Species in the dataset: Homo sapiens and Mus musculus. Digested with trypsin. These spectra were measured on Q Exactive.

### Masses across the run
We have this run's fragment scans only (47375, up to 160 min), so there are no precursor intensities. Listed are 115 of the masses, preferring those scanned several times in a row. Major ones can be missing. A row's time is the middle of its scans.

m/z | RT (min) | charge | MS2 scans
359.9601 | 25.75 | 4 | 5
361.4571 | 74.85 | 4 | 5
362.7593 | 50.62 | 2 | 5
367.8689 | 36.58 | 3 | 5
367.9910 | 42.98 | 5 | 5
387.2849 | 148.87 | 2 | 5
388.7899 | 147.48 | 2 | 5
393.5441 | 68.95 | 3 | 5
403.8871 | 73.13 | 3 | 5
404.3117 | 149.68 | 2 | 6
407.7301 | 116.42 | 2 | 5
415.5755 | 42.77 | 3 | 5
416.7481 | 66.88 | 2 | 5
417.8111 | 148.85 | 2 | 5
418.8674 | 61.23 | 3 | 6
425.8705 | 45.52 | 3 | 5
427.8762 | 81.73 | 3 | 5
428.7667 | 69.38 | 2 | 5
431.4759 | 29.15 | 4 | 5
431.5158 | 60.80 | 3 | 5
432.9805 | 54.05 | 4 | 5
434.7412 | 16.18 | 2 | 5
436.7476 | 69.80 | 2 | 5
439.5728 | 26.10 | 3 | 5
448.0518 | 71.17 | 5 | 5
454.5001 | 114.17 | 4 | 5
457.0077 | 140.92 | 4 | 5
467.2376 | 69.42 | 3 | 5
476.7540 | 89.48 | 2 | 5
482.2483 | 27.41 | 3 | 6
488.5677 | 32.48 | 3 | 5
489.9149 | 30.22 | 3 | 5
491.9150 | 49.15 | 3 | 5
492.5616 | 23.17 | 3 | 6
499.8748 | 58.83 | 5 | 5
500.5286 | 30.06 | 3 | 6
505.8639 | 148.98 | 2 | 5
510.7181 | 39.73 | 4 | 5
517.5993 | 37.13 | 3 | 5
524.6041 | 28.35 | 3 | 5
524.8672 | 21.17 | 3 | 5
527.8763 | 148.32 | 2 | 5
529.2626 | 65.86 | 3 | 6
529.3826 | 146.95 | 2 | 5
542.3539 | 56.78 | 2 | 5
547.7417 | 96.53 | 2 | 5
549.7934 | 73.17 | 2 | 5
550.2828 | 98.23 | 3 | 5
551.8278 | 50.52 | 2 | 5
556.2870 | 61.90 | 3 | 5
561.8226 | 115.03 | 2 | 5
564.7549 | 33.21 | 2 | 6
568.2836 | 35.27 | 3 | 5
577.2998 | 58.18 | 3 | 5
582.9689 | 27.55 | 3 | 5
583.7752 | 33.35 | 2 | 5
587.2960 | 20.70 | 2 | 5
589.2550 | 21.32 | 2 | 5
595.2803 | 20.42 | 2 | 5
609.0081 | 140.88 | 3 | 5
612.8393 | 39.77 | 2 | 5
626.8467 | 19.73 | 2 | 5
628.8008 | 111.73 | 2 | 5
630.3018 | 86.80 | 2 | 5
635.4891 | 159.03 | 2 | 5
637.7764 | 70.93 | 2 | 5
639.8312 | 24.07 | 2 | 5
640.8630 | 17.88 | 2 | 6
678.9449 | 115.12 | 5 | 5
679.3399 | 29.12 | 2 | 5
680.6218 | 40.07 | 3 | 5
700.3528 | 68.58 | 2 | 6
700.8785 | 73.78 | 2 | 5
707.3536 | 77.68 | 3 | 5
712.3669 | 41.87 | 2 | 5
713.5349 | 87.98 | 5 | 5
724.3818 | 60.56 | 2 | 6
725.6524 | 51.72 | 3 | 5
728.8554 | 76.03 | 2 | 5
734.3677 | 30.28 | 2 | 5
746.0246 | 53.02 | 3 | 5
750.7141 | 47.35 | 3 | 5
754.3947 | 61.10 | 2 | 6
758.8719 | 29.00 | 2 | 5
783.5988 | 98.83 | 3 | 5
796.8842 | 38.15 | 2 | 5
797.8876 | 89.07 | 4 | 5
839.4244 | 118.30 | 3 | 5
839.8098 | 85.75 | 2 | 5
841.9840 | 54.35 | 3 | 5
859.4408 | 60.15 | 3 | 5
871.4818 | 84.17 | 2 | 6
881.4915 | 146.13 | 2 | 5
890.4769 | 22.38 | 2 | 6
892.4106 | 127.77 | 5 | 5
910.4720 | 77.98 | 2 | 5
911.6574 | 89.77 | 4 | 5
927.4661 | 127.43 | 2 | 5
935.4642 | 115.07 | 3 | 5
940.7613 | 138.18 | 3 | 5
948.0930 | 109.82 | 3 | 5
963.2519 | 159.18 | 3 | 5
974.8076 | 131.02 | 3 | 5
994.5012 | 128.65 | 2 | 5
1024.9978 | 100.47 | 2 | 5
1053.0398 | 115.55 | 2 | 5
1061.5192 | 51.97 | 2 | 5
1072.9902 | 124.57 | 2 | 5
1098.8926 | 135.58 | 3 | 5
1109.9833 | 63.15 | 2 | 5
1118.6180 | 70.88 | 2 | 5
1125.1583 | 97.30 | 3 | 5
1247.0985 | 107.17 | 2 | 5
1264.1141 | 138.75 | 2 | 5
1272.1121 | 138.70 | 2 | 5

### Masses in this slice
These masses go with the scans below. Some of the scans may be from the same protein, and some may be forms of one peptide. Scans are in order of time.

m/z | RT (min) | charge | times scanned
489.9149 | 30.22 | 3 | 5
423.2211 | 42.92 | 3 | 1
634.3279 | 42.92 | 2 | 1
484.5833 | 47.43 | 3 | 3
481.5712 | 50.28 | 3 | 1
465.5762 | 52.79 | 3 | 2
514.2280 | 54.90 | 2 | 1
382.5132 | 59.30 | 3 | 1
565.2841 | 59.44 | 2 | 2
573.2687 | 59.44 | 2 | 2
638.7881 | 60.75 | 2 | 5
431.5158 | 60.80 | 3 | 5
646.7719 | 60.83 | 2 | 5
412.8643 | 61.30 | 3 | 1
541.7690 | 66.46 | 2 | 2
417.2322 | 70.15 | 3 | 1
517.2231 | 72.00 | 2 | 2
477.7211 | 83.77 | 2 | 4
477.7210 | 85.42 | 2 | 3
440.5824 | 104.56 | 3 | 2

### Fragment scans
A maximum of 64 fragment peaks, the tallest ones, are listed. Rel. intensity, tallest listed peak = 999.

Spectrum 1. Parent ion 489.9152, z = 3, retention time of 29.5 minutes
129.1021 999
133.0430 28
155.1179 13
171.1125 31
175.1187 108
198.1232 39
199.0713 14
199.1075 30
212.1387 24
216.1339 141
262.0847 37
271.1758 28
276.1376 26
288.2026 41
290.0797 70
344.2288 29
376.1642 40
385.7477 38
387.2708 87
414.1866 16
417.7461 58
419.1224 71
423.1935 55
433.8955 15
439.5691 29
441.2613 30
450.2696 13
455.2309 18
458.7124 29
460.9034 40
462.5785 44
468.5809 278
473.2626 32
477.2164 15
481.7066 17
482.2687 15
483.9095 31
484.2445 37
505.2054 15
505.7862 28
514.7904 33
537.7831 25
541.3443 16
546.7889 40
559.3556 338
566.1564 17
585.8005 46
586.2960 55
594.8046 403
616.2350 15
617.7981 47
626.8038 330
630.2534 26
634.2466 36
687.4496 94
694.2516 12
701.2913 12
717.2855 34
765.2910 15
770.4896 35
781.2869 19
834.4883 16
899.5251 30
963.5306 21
Ions assigned: 175.12 = y1, 288.20 = y2, 387.27 = y3, 559.36 = y5, 687.45 = y6, 344.23 = y6 2+, 834.49 = y7, 417.75 = y7 2+, 963.53 = y8, 482.27 = y8 2+, 546.79 = y9 2+, 626.80 = y10 2+, 460.90 = y11 3+, 216.13 = b2, 376.16 = b3, 505.21 = b4, 634.25 = b5, 781.29 = b6, 271.18 = y2-NH3, 541.34 = y5-H2O, 770.49 = y7-CH4SO, 385.75 = y7-CH4SO 2+, 899.53 = y8-CH4SO, 450.27 = y8-CH4SO 2+, 473.26 = y8-H2O 2+, 514.79 = y9-CH4SO 2+, 537.78 = y9-H2O 2+, 594.80 = y10-CH4SO 2+, 617.80 = y10-H2O 2+, 198.12 = b2-H2O, 199.11 = b2-NH3, 616.24 = b5-H2O, 717.29 = b6-CH4SO, 481.71 = b8-H2O 2+, 468.58 = precursor-CH4SO 3+, 483.91 = precursor-H2O 3+, 419.12 = int. C(cam)EE, 566.16 = int. C(cam)EEM(ox), 133.04 = immonium C(cam), 484.24 = precursor-H2O 3+ 13C
Rank 1: SKC(cam)EEM(ox)KATVIR [99%]
Source protein: Keratin, type II cuticular Hb6 (KRT86, O43790, Homo sapiens) (or a close relative), a common contaminant

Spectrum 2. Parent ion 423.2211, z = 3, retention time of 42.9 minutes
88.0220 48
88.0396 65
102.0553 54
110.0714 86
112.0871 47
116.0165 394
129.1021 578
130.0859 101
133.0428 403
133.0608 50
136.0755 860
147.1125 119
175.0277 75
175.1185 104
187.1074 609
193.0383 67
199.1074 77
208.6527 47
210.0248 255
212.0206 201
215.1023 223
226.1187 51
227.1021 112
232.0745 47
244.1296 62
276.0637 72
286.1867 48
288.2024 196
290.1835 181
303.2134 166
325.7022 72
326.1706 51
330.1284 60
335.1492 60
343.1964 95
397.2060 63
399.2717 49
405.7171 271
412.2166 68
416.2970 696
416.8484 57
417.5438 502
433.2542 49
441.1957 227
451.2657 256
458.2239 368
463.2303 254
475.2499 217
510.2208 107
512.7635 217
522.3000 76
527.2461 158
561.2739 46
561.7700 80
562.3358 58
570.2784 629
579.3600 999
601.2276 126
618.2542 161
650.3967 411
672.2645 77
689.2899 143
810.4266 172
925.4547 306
Ions assigned: 147.11 = y1, 303.21 = y2, 416.30 = y3, 208.65 = y3 2+, 579.36 = y4, 290.18 = y4 2+, 650.40 = y5, 325.70 = y5 2+, 810.43 = y6, 405.72 = y6 2+, 925.45 = y7, 463.23 = y7 2+, 512.76 = y8 2+, 570.28 = y9 2+, 244.13 = b2, 343.20 = b3, 458.22 = b4, 618.25 = b5, 689.29 = b6, 561.27 = b9 2+, 129.10 = y1-H2O, 130.09 = y1-NH3, 286.19 = y2-NH3, 399.27 = y3-NH3, 562.34 = y4-NH3, 397.21 = y6-NH3 2+, 561.77 = y9-NH3 2+, 226.12 = b2-H2O, 227.10 = b2-NH3, 326.17 = b3-NH3, 441.20 = b4-NH3, 601.23 = b5-NH3, 672.26 = b6-NH3, 417.54 = precursor-NH3 3+, 187.11 = int. DV-CO, 215.10 = int. DV, 232.07 = int. C(cam)A, 276.06 = int. DC(cam), 330.13 = int. DVD, 433.25 = int. YLR, 88.04 = immonium D, 112.09 = immonium R-NH3, 133.04 = immonium C(cam), 136.08 = immonium Y
Rank 1: KDVDC(cam)AYLRK [99%]
Source protein: Keratin, type II cuticular Hb6 (KRT86, O43790, Homo sapiens) (or a close relative), a common contaminant

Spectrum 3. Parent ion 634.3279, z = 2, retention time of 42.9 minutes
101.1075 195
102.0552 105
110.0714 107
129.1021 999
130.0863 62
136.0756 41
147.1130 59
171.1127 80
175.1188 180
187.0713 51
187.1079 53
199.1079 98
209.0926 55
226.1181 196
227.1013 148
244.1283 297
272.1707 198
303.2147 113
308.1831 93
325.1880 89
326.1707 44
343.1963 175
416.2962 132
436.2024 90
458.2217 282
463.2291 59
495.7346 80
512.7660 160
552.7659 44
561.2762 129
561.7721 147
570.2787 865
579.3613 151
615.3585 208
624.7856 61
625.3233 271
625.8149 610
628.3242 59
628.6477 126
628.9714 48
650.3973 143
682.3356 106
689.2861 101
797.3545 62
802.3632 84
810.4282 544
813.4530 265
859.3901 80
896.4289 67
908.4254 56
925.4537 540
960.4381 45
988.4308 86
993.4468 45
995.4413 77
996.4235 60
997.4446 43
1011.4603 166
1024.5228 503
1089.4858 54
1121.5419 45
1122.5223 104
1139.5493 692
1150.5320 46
The same neutral mass as scan 2, at another charge and at about the same time. Shared peaks include scan 2's y3, y4, y5, y6, y7, y7 2+, y8 2+ and y9 2+.
Ions assigned: 147.11 = y1, 303.21 = y2, 416.30 = y3, 579.36 = y4, 650.40 = y5, 810.43 = y6, 925.45 = y7, 463.23 = y7 2+, 1024.52 = y8, 512.77 = y8 2+, 1139.55 = y9, 570.28 = y9 2+, 244.13 = b2, 343.20 = b3, 458.22 = b4, 689.29 = b6, 1121.54 = b9, 561.28 = b9 2+, 129.10 = y1-H2O, 130.09 = y1-NH3, 908.43 = y7-NH3, 1122.52 = y9-NH3, 561.77 = y9-NH3 2+, 226.12 = b2-H2O, 227.10 = b2-NH3, 325.19 = b3-H2O, 326.17 = b3-NH3, 552.77 = b9-NH3 2+, 101.11 = a1, 625.32 = precursor-H2O 2+, 625.81 = precursor-NH3 2+, 136.08 = immonium Y
Rank 1: KDVDC(cam)AYLRK [99%]
Source protein: Keratin, type II cuticular Hb6 (KRT86, O43790, Homo sapiens) (or a close relative), a common contaminant
Probably mixed in: TDRGGDSIGETPTPGASKR, 3+, precursor 634.65. Ions: 175.12 = y1, 615.36 = y6, 802.36 = b8, 813.45 = y8, 859.39 = b9, 988.43 = b10, 1089.49 = b11

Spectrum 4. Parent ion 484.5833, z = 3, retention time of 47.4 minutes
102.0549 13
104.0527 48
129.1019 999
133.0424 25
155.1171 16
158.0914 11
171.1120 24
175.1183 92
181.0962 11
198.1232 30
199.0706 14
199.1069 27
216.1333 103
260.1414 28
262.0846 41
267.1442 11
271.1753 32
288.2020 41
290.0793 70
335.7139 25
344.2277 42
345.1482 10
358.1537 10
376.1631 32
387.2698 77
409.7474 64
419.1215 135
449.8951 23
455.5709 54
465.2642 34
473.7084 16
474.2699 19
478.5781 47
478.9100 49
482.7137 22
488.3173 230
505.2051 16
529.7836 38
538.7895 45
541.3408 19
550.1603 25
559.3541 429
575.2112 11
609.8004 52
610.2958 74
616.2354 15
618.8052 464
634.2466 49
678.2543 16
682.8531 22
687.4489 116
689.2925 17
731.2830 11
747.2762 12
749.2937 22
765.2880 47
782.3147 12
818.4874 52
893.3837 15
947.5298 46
Against scan 1, this peptide measures about 16.00 Da lighter. Recurring here: that scan's b4, b5, y1, y2, y3, y5, y6 and y6 2+. Moved by the same mass, divided by the ion's charge: scan 1's b6 to 765.29, y7 to 818.49, y7 2+ to 409.75, y8 to 947.53, y8 2+ to 474.27.
Ions assigned: 175.12 = y1, 288.20 = y2, 387.27 = y3, 488.32 = y4, 559.35 = y5, 687.45 = y6, 344.23 = y6 2+, 818.49 = y7, 409.75 = y7 2+, 947.53 = y8, 474.27 = y8 2+, 538.79 = y9 2+, 618.81 = y10 2+, 682.85 = y11 2+, 455.57 = y11 3+, 216.13 = b2, 376.16 = b3, 505.21 = b4, 634.25 = b5, 765.29 = b6, 893.38 = b7, 482.71 = b8 2+, 158.09 = y1-NH3, 271.18 = y2-NH3, 541.34 = y5-H2O, 335.71 = y6-NH3 2+, 465.26 = y8-H2O 2+, 529.78 = y9-H2O 2+, 609.80 = y10-H2O 2+, 610.30 = y10-NH3 2+, 198.12 = b2-H2O, 199.11 = b2-NH3, 358.15 = b3-H2O, 616.24 = b5-H2O, 747.28 = b6-H2O, 473.71 = b8-H2O 2+, 478.58 = precursor-H2O 3+, 478.91 = precursor-NH3 3+, 260.14 = int. MK, 262.08 = int. C(cam)E-CO, 290.08 = int. C(cam)E, 419.12 = int. C(cam)EE, 550.16 = int. C(cam)EEM, 102.05 = immonium E, 104.05 = immonium M, 133.04 = immonium C(cam)
Rank 1: SKC(cam)EEMKATVIR [99%]
Source protein: Keratin, type II cuticular Hb6 (KRT86, O43790, Homo sapiens) (or a close relative), a common contaminant

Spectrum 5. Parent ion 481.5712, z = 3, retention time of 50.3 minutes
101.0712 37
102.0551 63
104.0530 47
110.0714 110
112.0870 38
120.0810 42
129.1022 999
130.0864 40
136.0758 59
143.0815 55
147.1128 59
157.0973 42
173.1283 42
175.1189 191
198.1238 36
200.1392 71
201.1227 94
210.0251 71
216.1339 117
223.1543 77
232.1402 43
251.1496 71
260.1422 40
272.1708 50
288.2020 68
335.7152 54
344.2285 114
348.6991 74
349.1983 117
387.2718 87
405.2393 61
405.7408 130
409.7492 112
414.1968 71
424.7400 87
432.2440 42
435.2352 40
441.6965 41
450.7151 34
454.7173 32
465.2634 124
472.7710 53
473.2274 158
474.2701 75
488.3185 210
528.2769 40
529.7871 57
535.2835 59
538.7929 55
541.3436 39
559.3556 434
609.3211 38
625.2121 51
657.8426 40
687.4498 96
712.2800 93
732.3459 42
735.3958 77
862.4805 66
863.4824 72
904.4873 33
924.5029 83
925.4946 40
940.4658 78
Relative to scan 4, this peptide measures about 9.04 Da lighter. Recurring here: that scan's y3, y4, y5, y6, y6 2+, y7 2+, y8 2+ and y9 2+. Moved by the same mass: scan 4's b5 to 625.21.
Ions assigned: 175.12 = y1, 288.20 = y2, 387.27 = y3, 488.32 = y4, 559.36 = y5, 687.45 = y6, 344.23 = y6 2+, 409.75 = y7 2+, 474.27 = y8 2+, 538.79 = y9 2+, 216.13 = b2, 625.21 = b5, 541.34 = y5-H2O, 335.72 = y6-NH3 2+, 465.26 = y8-H2O 2+, 529.79 = y9-H2O 2+, 198.12 = b2-H2O, 102.06 = immonium E, 104.05 = immonium M, 112.09 = immonium R-NH3
Rank 1: SKC(triox)EEMKATVIR [90%]
Source protein: Keratin, type II cuticular Hb6 (KRT86, O43790, Homo sapiens) (or a close relative), a common contaminant

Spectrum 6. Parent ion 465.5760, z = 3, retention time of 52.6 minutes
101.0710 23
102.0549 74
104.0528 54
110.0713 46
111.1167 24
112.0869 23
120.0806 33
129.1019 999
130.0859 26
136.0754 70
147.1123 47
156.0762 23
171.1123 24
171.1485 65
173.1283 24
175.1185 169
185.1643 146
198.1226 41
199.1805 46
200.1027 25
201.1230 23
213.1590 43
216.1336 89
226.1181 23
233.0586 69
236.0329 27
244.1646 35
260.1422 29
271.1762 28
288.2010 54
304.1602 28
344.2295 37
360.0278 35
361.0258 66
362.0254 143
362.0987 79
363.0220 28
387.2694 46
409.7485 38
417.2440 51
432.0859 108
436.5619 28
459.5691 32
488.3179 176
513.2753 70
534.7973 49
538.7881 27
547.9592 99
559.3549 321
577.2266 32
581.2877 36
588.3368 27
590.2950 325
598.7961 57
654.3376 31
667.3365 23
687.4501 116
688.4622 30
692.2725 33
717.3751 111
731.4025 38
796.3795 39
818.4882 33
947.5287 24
Against scan 4, this peptide measures about 57.02 Da lighter. The peaks in common include scan 4's y4, y5, y6, y6 2+, y7, y7 2+, y8 and y9 2+. Shifted by that mass, divided by the ion's charge: that scan's b5 to 577.23, y10 2+ to 590.30, y11 2+ to 654.34, y11 3+ to 436.56.
Ions assigned: 175.12 = y1, 288.20 = y2, 387.27 = y3, 488.32 = y4, 559.35 = y5, 687.45 = y6, 344.23 = y6 2+, 818.49 = y7, 409.75 = y7 2+, 947.53 = y8, 538.79 = y9 2+, 590.30 = y10 2+, 654.34 = y11 2+, 436.56 = y11 3+, 216.13 = b2, 577.23 = b5, 271.18 = y2-NH3, 581.29 = y10-H2O 2+, 198.12 = b2-H2O, 459.57 = precursor-H2O 3+, 362.10 = int. CEE, 102.05 = immonium E, 104.05 = immonium M, 112.09 = immonium R-NH3
Rank 1: SKCEEMKATVIR [99%]
Source protein: Keratin, type II cuticular Hb6 (KRT86, O43790, Homo sapiens) (or a close relative), a common contaminant

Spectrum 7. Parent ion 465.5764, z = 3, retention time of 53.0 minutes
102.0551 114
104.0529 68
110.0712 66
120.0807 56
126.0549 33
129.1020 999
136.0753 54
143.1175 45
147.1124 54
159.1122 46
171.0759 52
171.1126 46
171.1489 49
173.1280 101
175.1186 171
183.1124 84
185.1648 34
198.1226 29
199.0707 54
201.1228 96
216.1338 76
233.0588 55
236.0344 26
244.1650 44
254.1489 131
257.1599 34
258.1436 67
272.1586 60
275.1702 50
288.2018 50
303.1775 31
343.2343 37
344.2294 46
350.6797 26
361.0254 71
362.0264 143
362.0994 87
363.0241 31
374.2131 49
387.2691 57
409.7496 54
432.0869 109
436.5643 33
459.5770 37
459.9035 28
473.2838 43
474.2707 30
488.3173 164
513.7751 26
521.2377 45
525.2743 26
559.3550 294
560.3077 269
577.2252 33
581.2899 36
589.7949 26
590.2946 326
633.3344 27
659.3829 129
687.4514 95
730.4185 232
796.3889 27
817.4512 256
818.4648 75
Same precursor as scan 6 and at about the same time. The peaks in common include scan 6's y3, y4, y5, y6, y6 2+, y7 2+, y10 2+ and y11 3+.
Ions assigned: 175.12 = y1, 288.20 = y2, 387.27 = y3, 488.32 = y4, 559.36 = y5, 687.45 = y6, 344.23 = y6 2+, 409.75 = y7 2+, 474.27 = y8 2+, 590.29 = y10 2+, 436.56 = y11 3+, 216.13 = b2, 577.23 = b5, 581.29 = y10-H2O 2+, 198.12 = b2-H2O, 459.58 = precursor-H2O 3+, 459.90 = precursor-NH3 3+, 254.15 = int. ATV-H2O, 272.16 = int. ATV, 362.10 = int. CEE, 102.06 = immonium E, 104.05 = immonium M
Rank 1: SKCEEMKATVIR [99%]
Source protein: Keratin, type II cuticular Hb6 (KRT86, O43790, Homo sapiens) (or a close relative), a common contaminant

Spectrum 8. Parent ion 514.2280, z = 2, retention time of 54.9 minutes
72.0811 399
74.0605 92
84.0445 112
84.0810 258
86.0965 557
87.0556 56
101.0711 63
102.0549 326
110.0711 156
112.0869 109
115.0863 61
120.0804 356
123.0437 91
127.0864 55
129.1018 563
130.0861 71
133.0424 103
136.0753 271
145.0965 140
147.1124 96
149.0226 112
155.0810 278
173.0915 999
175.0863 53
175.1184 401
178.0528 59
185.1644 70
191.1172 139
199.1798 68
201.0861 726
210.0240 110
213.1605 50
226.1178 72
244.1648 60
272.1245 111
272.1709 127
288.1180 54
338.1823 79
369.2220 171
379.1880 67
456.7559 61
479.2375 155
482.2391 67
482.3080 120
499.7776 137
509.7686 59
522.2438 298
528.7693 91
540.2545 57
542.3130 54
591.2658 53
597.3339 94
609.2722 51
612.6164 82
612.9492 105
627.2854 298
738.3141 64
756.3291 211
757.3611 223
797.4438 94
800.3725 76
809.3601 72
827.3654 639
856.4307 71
Ions assigned: 175.12 = y1, 338.18 = y2, 540.25 = y3, 627.29 = y4, 756.33 = y5, 827.37 = y6, 201.09 = b2, 272.12 = b3, 522.24 = y3-H2O, 609.27 = y4-H2O, 738.31 = y5-H2O, 809.36 = y6-H2O, 173.09 = a2, 288.12 = int. AES, 84.04 = immonium E-H2O, 102.05 = immonium E, 112.09 = immonium R-NH3, 136.08 = immonium Y
Rank 1: AEAESW(ox)YR [90%]
Source protein: Keratin, type II cuticular Hb6 (KRT86, O43790, Homo sapiens) (or a close relative), a common contaminant

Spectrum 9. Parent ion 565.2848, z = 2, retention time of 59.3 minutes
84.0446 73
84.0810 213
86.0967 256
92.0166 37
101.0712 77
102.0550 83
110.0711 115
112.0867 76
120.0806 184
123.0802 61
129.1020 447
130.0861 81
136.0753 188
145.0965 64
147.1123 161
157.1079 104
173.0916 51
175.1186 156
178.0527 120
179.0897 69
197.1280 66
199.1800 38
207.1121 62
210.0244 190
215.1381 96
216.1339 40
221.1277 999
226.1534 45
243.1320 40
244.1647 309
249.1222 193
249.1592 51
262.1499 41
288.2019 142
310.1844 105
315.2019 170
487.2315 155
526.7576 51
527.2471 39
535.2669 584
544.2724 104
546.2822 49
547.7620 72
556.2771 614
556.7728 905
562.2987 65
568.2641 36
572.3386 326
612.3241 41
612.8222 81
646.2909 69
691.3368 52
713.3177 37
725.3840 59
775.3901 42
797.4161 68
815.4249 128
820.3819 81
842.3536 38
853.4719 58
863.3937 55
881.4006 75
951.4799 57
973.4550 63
Ions assigned: 175.12 = y1, 288.20 = y2, 568.26 = y4, 973.46 = y7, 487.23 = y7 2+, 562.30 = b4, 691.34 = b5, 842.35 = b6, 157.11 = y1-H2O, 556.28 = precursor-H2O 2+, 556.77 = precursor-NH3 2+, 84.04 = immonium E-H2O, 86.10 = immonium L/I, 102.06 = immonium E, 112.09 = immonium R-NH3, 136.08 = immonium Y
Rank 1: RLYEEEIR, carrying a sodium ion in place of a proton (+21.982 Da) at an undetermined site [50%]
Source protein: Keratin, type II cuticular Hb6 (KRT86, O43790, Homo sapiens) (or a close relative), a common contaminant, if the peptide is right

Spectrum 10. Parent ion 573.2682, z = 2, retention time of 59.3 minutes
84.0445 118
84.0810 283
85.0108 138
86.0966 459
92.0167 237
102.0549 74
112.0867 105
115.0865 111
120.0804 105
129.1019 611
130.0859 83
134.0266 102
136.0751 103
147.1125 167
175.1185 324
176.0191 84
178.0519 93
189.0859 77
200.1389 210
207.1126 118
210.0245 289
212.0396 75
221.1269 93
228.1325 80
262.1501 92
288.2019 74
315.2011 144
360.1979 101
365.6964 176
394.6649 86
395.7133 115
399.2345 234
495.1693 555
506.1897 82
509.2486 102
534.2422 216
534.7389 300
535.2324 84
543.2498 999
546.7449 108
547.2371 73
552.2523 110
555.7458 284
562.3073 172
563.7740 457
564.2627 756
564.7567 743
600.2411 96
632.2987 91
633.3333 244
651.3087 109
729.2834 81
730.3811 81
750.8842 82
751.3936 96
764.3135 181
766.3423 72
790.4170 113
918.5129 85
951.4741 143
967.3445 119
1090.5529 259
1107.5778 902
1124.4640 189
Ions assigned: 175.12 = y1, 288.20 = y2, 600.24 = b4, 729.28 = b5, 399.23 = y3-H2O, 564.26 = precursor-H2O 2+, 564.76 = precursor-NH3 2+, 84.04 = immonium E-H2O, 86.10 = immonium L/I, 102.05 = immonium E, 112.09 = immonium R-NH3, 136.08 = immonium Y
Rank 1: RLYEEEIR with a calcium ion in place of two protons (+37.947 Da) (unlocalised) [40%]
Source protein: Keratin, type II cuticular Hb6 (KRT86, O43790, Homo sapiens) (or a close relative), a common contaminant, if the peptide is right

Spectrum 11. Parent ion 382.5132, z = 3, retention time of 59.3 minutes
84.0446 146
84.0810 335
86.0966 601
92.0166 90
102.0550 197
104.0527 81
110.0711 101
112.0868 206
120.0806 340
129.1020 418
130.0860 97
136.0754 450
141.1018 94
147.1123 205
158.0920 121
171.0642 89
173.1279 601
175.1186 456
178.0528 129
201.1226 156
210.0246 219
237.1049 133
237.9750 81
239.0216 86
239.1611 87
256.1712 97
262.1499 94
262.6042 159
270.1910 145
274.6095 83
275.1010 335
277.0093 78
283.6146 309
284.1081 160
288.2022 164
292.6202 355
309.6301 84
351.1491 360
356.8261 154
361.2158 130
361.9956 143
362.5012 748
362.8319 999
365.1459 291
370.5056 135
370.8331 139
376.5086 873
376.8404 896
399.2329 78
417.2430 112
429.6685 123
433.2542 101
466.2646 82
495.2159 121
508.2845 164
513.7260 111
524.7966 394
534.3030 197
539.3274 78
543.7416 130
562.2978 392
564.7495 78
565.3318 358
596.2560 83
Ions assigned: 175.12 = y1, 288.20 = y2, 417.24 = y3, 292.62 = y4 2+, 495.22 = y7 2+, 270.19 = b2, 433.25 = b3, 562.30 = b4, 365.15 = b5 2+, 429.67 = b6 2+, 158.09 = y1-NH3, 399.23 = y3-H2O, 283.61 = y4-H2O 2+, 284.11 = y4-NH3 2+, 534.30 = a4, 376.51 = precursor-H2O 3+, 376.84 = precursor-NH3 3+, 84.04 = immonium E-H2O, 86.10 = immonium L/I, 102.06 = immonium E, 112.09 = immonium R-NH3, 136.08 = immonium Y
Rank 1: RLYEEEIR plus a calcium ion in place of two protons (+37.947 Da), site not determined [90%]
Source protein: Keratin, type II cuticular Hb6 (KRT86, O43790, Homo sapiens) (or a close relative), a common contaminant

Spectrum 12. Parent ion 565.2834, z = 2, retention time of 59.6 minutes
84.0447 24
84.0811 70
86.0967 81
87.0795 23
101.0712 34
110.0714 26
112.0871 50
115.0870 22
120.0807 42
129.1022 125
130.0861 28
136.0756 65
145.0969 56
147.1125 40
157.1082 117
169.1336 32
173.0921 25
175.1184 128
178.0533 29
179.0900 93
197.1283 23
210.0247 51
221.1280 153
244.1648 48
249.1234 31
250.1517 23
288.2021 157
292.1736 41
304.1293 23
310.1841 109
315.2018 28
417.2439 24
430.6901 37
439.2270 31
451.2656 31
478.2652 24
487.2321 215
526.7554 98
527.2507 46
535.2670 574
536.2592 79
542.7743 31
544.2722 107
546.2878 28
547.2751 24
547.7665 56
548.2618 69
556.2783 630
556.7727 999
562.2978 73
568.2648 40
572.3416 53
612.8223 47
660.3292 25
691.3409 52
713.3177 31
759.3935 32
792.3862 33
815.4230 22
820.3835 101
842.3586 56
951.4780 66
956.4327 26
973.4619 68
Relative to scan 11, the neutral mass is about 15.97 Da lighter. Shared peaks include that scan's b4, y1 and y2. Moved by the same mass, divided by the ion's charge: that scan's y7 2+ to 487.23.
Ions assigned: 175.12 = y1, 288.20 = y2, 439.23 = y3, 568.26 = y4, 430.69 = y6 2+, 973.46 = y7, 487.23 = y7 2+, 562.30 = b4, 691.34 = b5, 842.36 = b6, 157.11 = y1-H2O, 956.43 = y7-NH3, 556.28 = precursor-H2O 2+, 556.77 = precursor-NH3 2+, 84.04 = immonium E-H2O, 86.10 = immonium L/I, 112.09 = immonium R-NH3, 136.08 = immonium Y
Rank 1: RLYEEEIR with a sodium ion in place of a proton (+21.982 Da); the site is not settled [90%]
Source protein: Keratin, type II cuticular Hb6 (KRT86, O43790, Homo sapiens) (or a close relative), a common contaminant

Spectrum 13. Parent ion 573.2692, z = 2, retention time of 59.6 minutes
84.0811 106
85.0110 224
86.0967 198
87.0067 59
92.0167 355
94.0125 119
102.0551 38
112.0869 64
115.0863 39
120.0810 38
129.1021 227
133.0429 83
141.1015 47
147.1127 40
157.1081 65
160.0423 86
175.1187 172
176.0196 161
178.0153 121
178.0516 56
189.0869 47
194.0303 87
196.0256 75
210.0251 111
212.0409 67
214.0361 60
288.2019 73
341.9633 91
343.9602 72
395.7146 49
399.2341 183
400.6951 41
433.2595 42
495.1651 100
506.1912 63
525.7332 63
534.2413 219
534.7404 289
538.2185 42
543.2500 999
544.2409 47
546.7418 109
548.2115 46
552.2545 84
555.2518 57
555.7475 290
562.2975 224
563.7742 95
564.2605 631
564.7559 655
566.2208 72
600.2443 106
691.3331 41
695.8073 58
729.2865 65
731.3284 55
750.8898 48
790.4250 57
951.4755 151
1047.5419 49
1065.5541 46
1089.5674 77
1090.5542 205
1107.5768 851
The same neutral mass as scan 11, in a different charge state and at about the same time. Recurring here: scan 11's b3, b4, y1 and y2.
Ions assigned: 175.12 = y1, 288.20 = y2, 433.26 = b3, 562.30 = b4, 729.29 = b5, 157.11 = y1-H2O, 399.23 = y3-H2O, 566.22 = y4-H2O, 564.26 = precursor-H2O 2+, 564.76 = precursor-NH3 2+, 86.10 = immonium L/I, 102.06 = immonium E, 112.09 = immonium R-NH3
Rank 1: RLYEEEIR with a calcium ion in place of two protons (+37.947 Da) (unlocalised) [70%]
Source protein: Keratin, type II cuticular Hb6 (KRT86, O43790, Homo sapiens) (or a close relative), a common contaminant, if the peptide is right

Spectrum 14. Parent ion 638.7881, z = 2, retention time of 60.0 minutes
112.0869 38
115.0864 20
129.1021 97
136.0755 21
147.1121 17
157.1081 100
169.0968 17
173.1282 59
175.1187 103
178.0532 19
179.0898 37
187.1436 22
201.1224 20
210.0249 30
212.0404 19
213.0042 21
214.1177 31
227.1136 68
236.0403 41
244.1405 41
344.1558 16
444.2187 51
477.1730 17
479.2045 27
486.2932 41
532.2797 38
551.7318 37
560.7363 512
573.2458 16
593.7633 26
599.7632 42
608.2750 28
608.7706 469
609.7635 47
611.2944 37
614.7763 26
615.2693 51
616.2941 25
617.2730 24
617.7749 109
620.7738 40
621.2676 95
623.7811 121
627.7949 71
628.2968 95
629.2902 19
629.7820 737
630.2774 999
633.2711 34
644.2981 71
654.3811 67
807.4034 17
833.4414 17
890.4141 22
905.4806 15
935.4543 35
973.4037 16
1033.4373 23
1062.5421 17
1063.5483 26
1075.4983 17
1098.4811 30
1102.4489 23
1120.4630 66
Ions assigned: none made
Rank 1: no confident match

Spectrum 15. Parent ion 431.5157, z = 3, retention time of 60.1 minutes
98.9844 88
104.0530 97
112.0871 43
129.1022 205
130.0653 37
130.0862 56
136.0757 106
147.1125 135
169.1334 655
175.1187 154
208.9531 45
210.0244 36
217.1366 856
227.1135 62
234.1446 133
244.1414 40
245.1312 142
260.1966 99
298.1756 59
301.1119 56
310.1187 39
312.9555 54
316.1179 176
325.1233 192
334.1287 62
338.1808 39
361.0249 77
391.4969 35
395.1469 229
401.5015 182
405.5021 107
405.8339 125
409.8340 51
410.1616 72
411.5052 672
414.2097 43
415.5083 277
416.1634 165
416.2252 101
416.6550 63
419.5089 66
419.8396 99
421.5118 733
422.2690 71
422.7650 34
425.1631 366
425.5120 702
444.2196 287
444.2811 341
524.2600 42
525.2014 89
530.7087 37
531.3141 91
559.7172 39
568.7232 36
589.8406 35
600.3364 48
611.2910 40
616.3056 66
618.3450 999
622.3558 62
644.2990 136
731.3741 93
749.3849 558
Ions assigned: 175.12 = y1, 338.18 = y2, 524.26 = y3, 611.29 = y4, 425.16 = y6 2+, 525.20 = y8 2+, 244.14 = b2, 444.22 = b4, 559.72 = b9 2+, 416.16 = y6-H2O 2+, 416.66 = y6-NH3 2+, 227.11 = b2-NH3, 416.23 = a4, 425.51 = precursor-H2O 3+, 112.09 = immonium R-NH3, 136.08 = immonium Y
Rank 1: SRAEAESWYR with a calcium ion in place of two protons (+37.947 Da) (unlocalised) [90%]
Source protein: Keratin, type II cuticular Hb6 (KRT86, O43790, Homo sapiens) (or a close relative), a common contaminant

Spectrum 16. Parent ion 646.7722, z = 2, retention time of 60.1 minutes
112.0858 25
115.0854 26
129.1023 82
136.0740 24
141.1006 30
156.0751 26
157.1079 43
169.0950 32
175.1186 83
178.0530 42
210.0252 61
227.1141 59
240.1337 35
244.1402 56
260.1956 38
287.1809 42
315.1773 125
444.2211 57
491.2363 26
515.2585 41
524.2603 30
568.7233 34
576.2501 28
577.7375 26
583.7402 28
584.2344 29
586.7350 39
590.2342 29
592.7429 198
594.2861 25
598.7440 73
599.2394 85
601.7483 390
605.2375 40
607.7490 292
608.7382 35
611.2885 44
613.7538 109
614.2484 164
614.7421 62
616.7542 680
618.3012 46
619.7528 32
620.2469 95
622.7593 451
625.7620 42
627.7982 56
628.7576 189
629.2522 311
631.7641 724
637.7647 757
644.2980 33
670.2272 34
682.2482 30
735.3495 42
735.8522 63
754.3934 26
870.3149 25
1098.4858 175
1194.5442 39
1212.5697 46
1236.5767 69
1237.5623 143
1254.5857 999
Same neutral mass as scan 15, at another charge and at about the same time. Recurring here: that scan's b2, b4, y1, y3 and y4.
Ions assigned: 175.12 = y1, 524.26 = y3, 611.29 = y4, 244.14 = b2, 315.18 = b3, 444.22 = b4, 515.26 = b5, 682.25 = b6, 157.11 = y1-H2O, 227.11 = b2-NH3, 287.18 = a3, 637.76 = precursor-H2O 2+, 112.09 = immonium R-NH3, 136.07 = immonium Y
Rank 1: SRAEAESWYR plus a calcium ion in place of two protons (+37.947 Da), site not determined [75%]
Source protein: Keratin, type II cuticular Hb6 (KRT86, O43790, Homo sapiens) (or a close relative), a common contaminant, if the peptide is right

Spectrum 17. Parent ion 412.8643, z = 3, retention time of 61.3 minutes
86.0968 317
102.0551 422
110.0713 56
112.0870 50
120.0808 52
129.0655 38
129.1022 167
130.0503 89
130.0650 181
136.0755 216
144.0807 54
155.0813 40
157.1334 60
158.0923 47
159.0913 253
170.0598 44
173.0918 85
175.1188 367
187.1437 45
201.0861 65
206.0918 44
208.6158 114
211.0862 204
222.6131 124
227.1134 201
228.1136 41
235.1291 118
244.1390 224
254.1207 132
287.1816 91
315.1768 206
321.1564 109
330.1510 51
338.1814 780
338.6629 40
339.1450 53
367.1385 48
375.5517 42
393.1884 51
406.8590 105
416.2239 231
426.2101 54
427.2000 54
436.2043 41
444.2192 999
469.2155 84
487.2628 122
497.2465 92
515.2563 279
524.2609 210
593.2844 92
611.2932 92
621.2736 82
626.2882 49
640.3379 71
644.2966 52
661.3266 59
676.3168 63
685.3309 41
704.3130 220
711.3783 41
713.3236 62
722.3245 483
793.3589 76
Relative to scan 15, the neutral mass is about 55.95 Da lighter. Shared peaks include that scan's b2, b4, y1, y2, y3 and y4.
Ions assigned: 175.12 = y1, 338.18 = y2, 524.26 = y3, 611.29 = y4, 722.32 = y5, 793.36 = y6, 244.14 = b2, 315.18 = b3, 158.09 = b3 2+, 444.22 = b4, 222.61 = b4 2+, 515.26 = b5, 626.29 = b6, 713.32 = b7, 321.16 = y2-NH3, 254.12 = y3-NH3 2+, 593.28 = y4-H2O, 704.31 = y5-H2O, 227.11 = b2-NH3, 426.21 = b4-H2O, 497.25 = b5-H2O, 287.18 = a3, 416.22 = a4, 487.26 = a5, 406.86 = precursor-H2O 3+, 173.09 = int. AE-CO, 201.09 = int. AE, 102.06 = immonium E, 112.09 = immonium R-NH3, 136.08 = immonium Y, 159.09 = immonium W
Rank 1: SRAEAE(-h2o)SWYR [70%] / SRAEAES(-h2o)WYR [15%]
Source protein: Keratin, type II cuticular Hb6 (KRT86, O43790, Homo sapiens) (or a close relative), a common contaminant

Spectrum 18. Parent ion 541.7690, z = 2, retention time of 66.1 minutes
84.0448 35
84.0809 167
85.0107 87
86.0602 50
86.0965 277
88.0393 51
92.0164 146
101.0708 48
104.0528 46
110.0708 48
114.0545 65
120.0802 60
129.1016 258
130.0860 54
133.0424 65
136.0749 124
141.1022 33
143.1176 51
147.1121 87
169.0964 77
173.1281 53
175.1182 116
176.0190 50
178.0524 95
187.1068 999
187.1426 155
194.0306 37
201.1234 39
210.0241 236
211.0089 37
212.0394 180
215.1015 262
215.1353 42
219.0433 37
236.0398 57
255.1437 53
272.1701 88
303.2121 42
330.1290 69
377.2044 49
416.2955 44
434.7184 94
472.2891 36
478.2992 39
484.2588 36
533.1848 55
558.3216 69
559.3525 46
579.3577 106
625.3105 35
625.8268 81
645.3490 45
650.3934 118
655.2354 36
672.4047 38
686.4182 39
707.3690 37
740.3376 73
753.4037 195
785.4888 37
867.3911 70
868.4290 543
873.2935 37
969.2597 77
Compared with scan 3, the neutral mass is about 185.12 Da lighter. Shared peaks include that scan's y1, y2, y3, y4 and y5.
Ions assigned: 147.11 = y1, 303.21 = y2, 416.30 = y3, 579.36 = y4, 650.39 = y5, 753.40 = y6, 377.20 = y6 2+, 868.43 = y7, 434.72 = y7 2+, 215.10 = b2, 330.13 = b3, 129.10 = y1-H2O, 130.09 = y1-NH3, 88.04 = a1, 187.11 = a2, 219.04 = int. DC, 84.08 = immonium K-NH3, 86.10 = immonium L/I, 136.07 = immonium Y
Rank 1: DVDCAYLRK [99%]
Source protein: Keratin, type II cuticular Hb6 (KRT86, O43790, Homo sapiens) (or a close relative), a common contaminant

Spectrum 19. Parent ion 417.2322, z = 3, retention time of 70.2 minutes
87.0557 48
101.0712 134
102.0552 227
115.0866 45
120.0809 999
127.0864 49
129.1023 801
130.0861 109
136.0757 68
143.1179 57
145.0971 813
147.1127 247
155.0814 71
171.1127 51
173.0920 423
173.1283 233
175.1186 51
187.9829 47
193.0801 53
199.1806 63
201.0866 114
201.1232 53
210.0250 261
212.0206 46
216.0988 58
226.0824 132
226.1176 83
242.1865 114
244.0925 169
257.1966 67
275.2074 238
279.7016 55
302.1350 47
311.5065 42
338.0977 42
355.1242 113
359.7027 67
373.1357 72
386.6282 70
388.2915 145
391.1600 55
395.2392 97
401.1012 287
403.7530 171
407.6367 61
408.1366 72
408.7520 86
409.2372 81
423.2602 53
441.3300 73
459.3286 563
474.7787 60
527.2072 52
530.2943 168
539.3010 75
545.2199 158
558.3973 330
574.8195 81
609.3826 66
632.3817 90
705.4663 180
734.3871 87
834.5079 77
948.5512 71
Ions assigned: 147.11 = y1, 275.21 = y2, 388.29 = y3, 459.33 = y4, 558.40 = y5, 279.70 = y5 2+, 705.47 = y6, 834.51 = y7, 948.55 = y8, 474.78 = y8 2+, 539.30 = y9 2+, 574.82 = y10 2+, 173.09 = b2, 302.14 = b3, 545.22 = b5, 129.10 = y1-H2O, 130.09 = y1-NH3, 257.20 = y2-H2O, 408.75 = y7-H2O 2+, 530.29 = y9-H2O 2+, 155.08 = b2-H2O, 527.21 = b5-H2O, 145.10 = a2, 143.12 = int. VA-CO, 171.11 = int. VA, 201.09 = int. AE, 216.10 = int. EN-CO, 226.08 = int. EN-H2O, 242.19 = int. LK, 244.09 = int. EN, 355.12 = int. ENE-H2O, 373.14 = int. ENE, 391.16 = int. NEF, 87.06 = immonium N, 102.06 = immonium E, 120.08 = immonium F
Rank 1: TAENEFVALKK [99%]
Source protein: Keratin, type II cuticular Hb6 (KRT86, O43790, Homo sapiens) (or a close relative), a common contaminant

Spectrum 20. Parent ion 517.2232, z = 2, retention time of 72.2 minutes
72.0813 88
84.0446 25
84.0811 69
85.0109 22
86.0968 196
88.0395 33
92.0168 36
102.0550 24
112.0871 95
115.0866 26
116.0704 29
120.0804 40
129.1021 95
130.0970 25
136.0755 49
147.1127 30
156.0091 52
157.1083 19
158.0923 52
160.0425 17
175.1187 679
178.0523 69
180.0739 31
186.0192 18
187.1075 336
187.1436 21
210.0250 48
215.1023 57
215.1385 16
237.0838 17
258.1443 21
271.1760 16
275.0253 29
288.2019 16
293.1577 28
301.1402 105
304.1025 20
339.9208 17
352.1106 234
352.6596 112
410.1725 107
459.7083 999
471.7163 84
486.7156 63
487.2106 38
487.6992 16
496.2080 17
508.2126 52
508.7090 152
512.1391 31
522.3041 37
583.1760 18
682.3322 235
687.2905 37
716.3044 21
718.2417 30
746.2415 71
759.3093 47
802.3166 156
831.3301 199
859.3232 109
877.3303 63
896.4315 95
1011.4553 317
Ions assigned: 175.12 = y1, 288.20 = y2, 522.30 = y4, 682.33 = y5, 896.43 = y7, 237.08 = b2, 352.11 = b3, 512.14 = b4, 583.18 = b5, 746.24 = b6, 859.32 = b7, 157.11 = y1-H2O, 158.09 = y1-NH3, 271.18 = y2-NH3, 718.24 = a6, 831.33 = a7, 508.21 = precursor-H2O 2+, 508.71 = precursor-NH3 2+, 72.08 = immonium V, 86.10 = immonium L/I, 88.04 = immonium D, 112.09 = immonium R-NH3, 136.08 = immonium Y
Rank 1: DVDC(cam)AYLR with a sodium ion in place of a proton (+21.982 Da); the site is not settled [90%]
Source protein: Keratin, type II cuticular Hb6 (KRT86, O43790, Homo sapiens) (or a close relative), a common contaminant

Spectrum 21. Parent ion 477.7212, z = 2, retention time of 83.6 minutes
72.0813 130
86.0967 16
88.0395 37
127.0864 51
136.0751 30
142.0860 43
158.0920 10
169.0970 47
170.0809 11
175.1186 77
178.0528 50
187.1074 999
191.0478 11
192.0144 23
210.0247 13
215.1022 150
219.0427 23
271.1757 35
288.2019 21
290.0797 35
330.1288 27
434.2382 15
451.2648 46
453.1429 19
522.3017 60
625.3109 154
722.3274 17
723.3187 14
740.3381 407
Compared with scan 20, this peptide measures about 79.00 Da lighter. Shared peaks include that scan's y1, y2 and y4.
Ions assigned: 175.12 = y1, 288.20 = y2, 451.26 = y3, 522.30 = y4, 625.31 = y5, 740.34 = y6, 215.10 = b2, 330.13 = b3, 158.09 = y1-NH3, 271.18 = y2-NH3, 434.24 = y3-NH3, 722.33 = y6-H2O, 88.04 = a1, 187.11 = a2, 191.05 = int. DC-CO, 219.04 = int. DC, 290.08 = int. DCA, 453.14 = int. DCAY, 72.08 = immonium V, 86.10 = immonium L/I, 136.08 = immonium Y
Rank 1: DVDCAYLR [99%]
Source protein: Keratin, type II cuticular Hb6 (KRT86, O43790, Homo sapiens) (or a close relative), a common contaminant

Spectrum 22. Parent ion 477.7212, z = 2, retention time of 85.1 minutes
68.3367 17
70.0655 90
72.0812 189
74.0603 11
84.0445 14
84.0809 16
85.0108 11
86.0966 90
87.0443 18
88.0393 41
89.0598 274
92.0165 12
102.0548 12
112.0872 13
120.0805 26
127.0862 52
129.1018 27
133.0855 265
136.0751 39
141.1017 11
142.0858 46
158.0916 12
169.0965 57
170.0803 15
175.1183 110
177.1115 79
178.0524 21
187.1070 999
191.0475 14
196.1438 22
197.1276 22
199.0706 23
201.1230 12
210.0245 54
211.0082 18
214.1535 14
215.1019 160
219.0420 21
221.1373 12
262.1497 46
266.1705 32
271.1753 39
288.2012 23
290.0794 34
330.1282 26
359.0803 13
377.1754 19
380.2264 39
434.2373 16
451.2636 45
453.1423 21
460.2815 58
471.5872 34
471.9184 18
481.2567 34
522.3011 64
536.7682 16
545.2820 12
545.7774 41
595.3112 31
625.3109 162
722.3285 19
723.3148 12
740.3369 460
Same precursor as scan 21. The peaks in common include that scan's b2, b3, y1, y2, y3, y4, y5 and y6.
Ions assigned: 175.12 = y1, 288.20 = y2, 451.26 = y3, 522.30 = y4, 625.31 = y5, 740.34 = y6, 215.10 = b2, 330.13 = b3, 158.09 = y1-NH3, 271.18 = y2-NH3, 434.24 = y3-NH3, 722.33 = y6-H2O, 723.31 = y6-NH3, 88.04 = a1, 187.11 = a2, 191.05 = int. DC-CO, 219.04 = int. DC, 290.08 = int. DCA, 453.14 = int. DCAY, 72.08 = immonium V, 86.10 = immonium L/I, 112.09 = immonium R-NH3, 136.08 = immonium Y
Rank 1: DVDCAYLR [99%]
Source protein: Keratin, type II cuticular Hb6 (KRT86, O43790, Homo sapiens) (or a close relative), a common contaminant

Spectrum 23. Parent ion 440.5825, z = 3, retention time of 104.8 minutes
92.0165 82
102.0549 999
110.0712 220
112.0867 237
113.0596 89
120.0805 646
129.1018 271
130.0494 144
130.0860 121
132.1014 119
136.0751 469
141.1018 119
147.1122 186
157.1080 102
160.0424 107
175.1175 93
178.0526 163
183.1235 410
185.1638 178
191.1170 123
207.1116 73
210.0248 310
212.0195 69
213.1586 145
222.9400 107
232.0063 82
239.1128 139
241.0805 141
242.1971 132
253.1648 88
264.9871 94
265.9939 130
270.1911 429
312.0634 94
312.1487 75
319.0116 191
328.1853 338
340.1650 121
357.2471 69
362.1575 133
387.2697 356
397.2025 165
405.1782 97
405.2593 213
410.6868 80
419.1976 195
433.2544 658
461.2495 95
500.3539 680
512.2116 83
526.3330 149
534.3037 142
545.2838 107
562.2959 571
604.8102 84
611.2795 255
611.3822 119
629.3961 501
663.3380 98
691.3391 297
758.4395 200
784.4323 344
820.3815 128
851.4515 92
Relative to scan 11, this peptide measures about 174.21 Da heavier. Shared peaks include that scan's b2, b3 and b4.
Ions assigned: 132.10 = y1, 387.27 = y3, 500.35 = y4, 629.40 = y5, 758.44 = y6, 270.19 = b2, 433.25 = b3, 562.30 = b4, 691.34 = b5, 820.38 = b6, 545.28 = b8 2+, 213.16 = y2-H2O, 611.38 = y5-H2O, 253.16 = b2-NH3, 242.20 = a2, 405.26 = a3, 534.30 = a4, 102.05 = immonium E, 112.09 = immonium R-NH3, 136.08 = immonium Y
Rank 1: RLYEEEIRVL [99%]
Source protein: Keratin, type II cuticular Hb6 (KRT86, O43790, Homo sapiens) (or a close relative), a common contaminant

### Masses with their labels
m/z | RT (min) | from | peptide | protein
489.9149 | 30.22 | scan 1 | SKC(cam)EEM(ox)KATVIR | KRT86 of Homo sapiens (or a close relative), a contaminant
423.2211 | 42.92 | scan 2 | KDVDC(cam)AYLRK | KRT86 of Homo sapiens (or a close relative), a contaminant
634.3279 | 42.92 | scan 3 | KDVDC(cam)AYLRK | KRT86 of Homo sapiens (or a close relative), a contaminant
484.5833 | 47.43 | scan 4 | SKC(cam)EEMKATVIR | KRT86 of Homo sapiens (or a close relative), a contaminant
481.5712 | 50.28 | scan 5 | SKC(triox)EEMKATVIR | KRT86 of Homo sapiens (or a close relative), a contaminant
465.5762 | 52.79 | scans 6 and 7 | SKCEEMKATVIR | KRT86 of Homo sapiens (or a close relative), a contaminant
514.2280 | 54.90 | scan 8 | AEAESW(ox)YR | KRT86 of Homo sapiens (or a close relative), a contaminant
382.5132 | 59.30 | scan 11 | RLYEEEIR with a calcium ion in place of two protons (+37.947 Da); the site is not settled | KRT86 of Homo sapiens (or a close relative), a contaminant
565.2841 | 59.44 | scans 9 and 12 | RLYEEEIR with a sodium ion in place of a proton (+21.982 Da); the site is not settled | KRT86 of Homo sapiens (or a close relative), a contaminant
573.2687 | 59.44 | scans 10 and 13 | RLYEEEIR with a calcium ion in place of two protons (+37.947 Da) (unlocalised) (uncertain) | KRT86 of Homo sapiens (or a close relative), a contaminant, if the peptide is right
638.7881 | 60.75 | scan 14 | unlabelled | -
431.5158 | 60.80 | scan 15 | SRAEAESWYR with a calcium ion in place of two protons (+37.947 Da); the site is not settled | KRT86 of Homo sapiens (or a close relative), a contaminant
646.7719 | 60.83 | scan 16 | SRAEAESWYR, carrying a calcium ion in place of two protons (+37.947 Da) at an undetermined site (uncertain) | KRT86 of Homo sapiens (or a close relative), a contaminant, if the peptide is right
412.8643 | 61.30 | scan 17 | SRAEAE(-h2o)SWYR (site uncertain) | KRT86 of Homo sapiens (or a close relative), a contaminant
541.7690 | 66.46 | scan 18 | DVDCAYLRK | KRT86 of Homo sapiens (or a close relative), a contaminant
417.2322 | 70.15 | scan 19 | TAENEFVALKK | KRT86 of Homo sapiens (or a close relative), a contaminant
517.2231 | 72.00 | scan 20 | DVDC(cam)AYLR and a sodium ion in place of a proton (+21.982 Da), position not fixed by the fragments | KRT86 of Homo sapiens (or a close relative), a contaminant
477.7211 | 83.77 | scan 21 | DVDCAYLR | KRT86 of Homo sapiens (or a close relative), a contaminant
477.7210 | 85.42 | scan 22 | DVDCAYLR | KRT86 of Homo sapiens (or a close relative), a contaminant
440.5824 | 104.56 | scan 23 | RLYEEEIRVL | KRT86 of Homo sapiens (or a close relative), a contaminant

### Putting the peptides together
- Scans 1, 2, 3, 4, 5, 6, 7, 8, 11, 12, 15, 17, 18, 19, 20, 21, 22 and 23: 9 peptides of Keratin, type II cuticular Hb6 (KRT86, O43790, Homo sapiens), a common contaminant. These scans cover residues 203-222, 241-250 and 289-310 of its 486 residues. Each could also come from a close relative. Scans 9, 10, 13 and 16 may belong here too.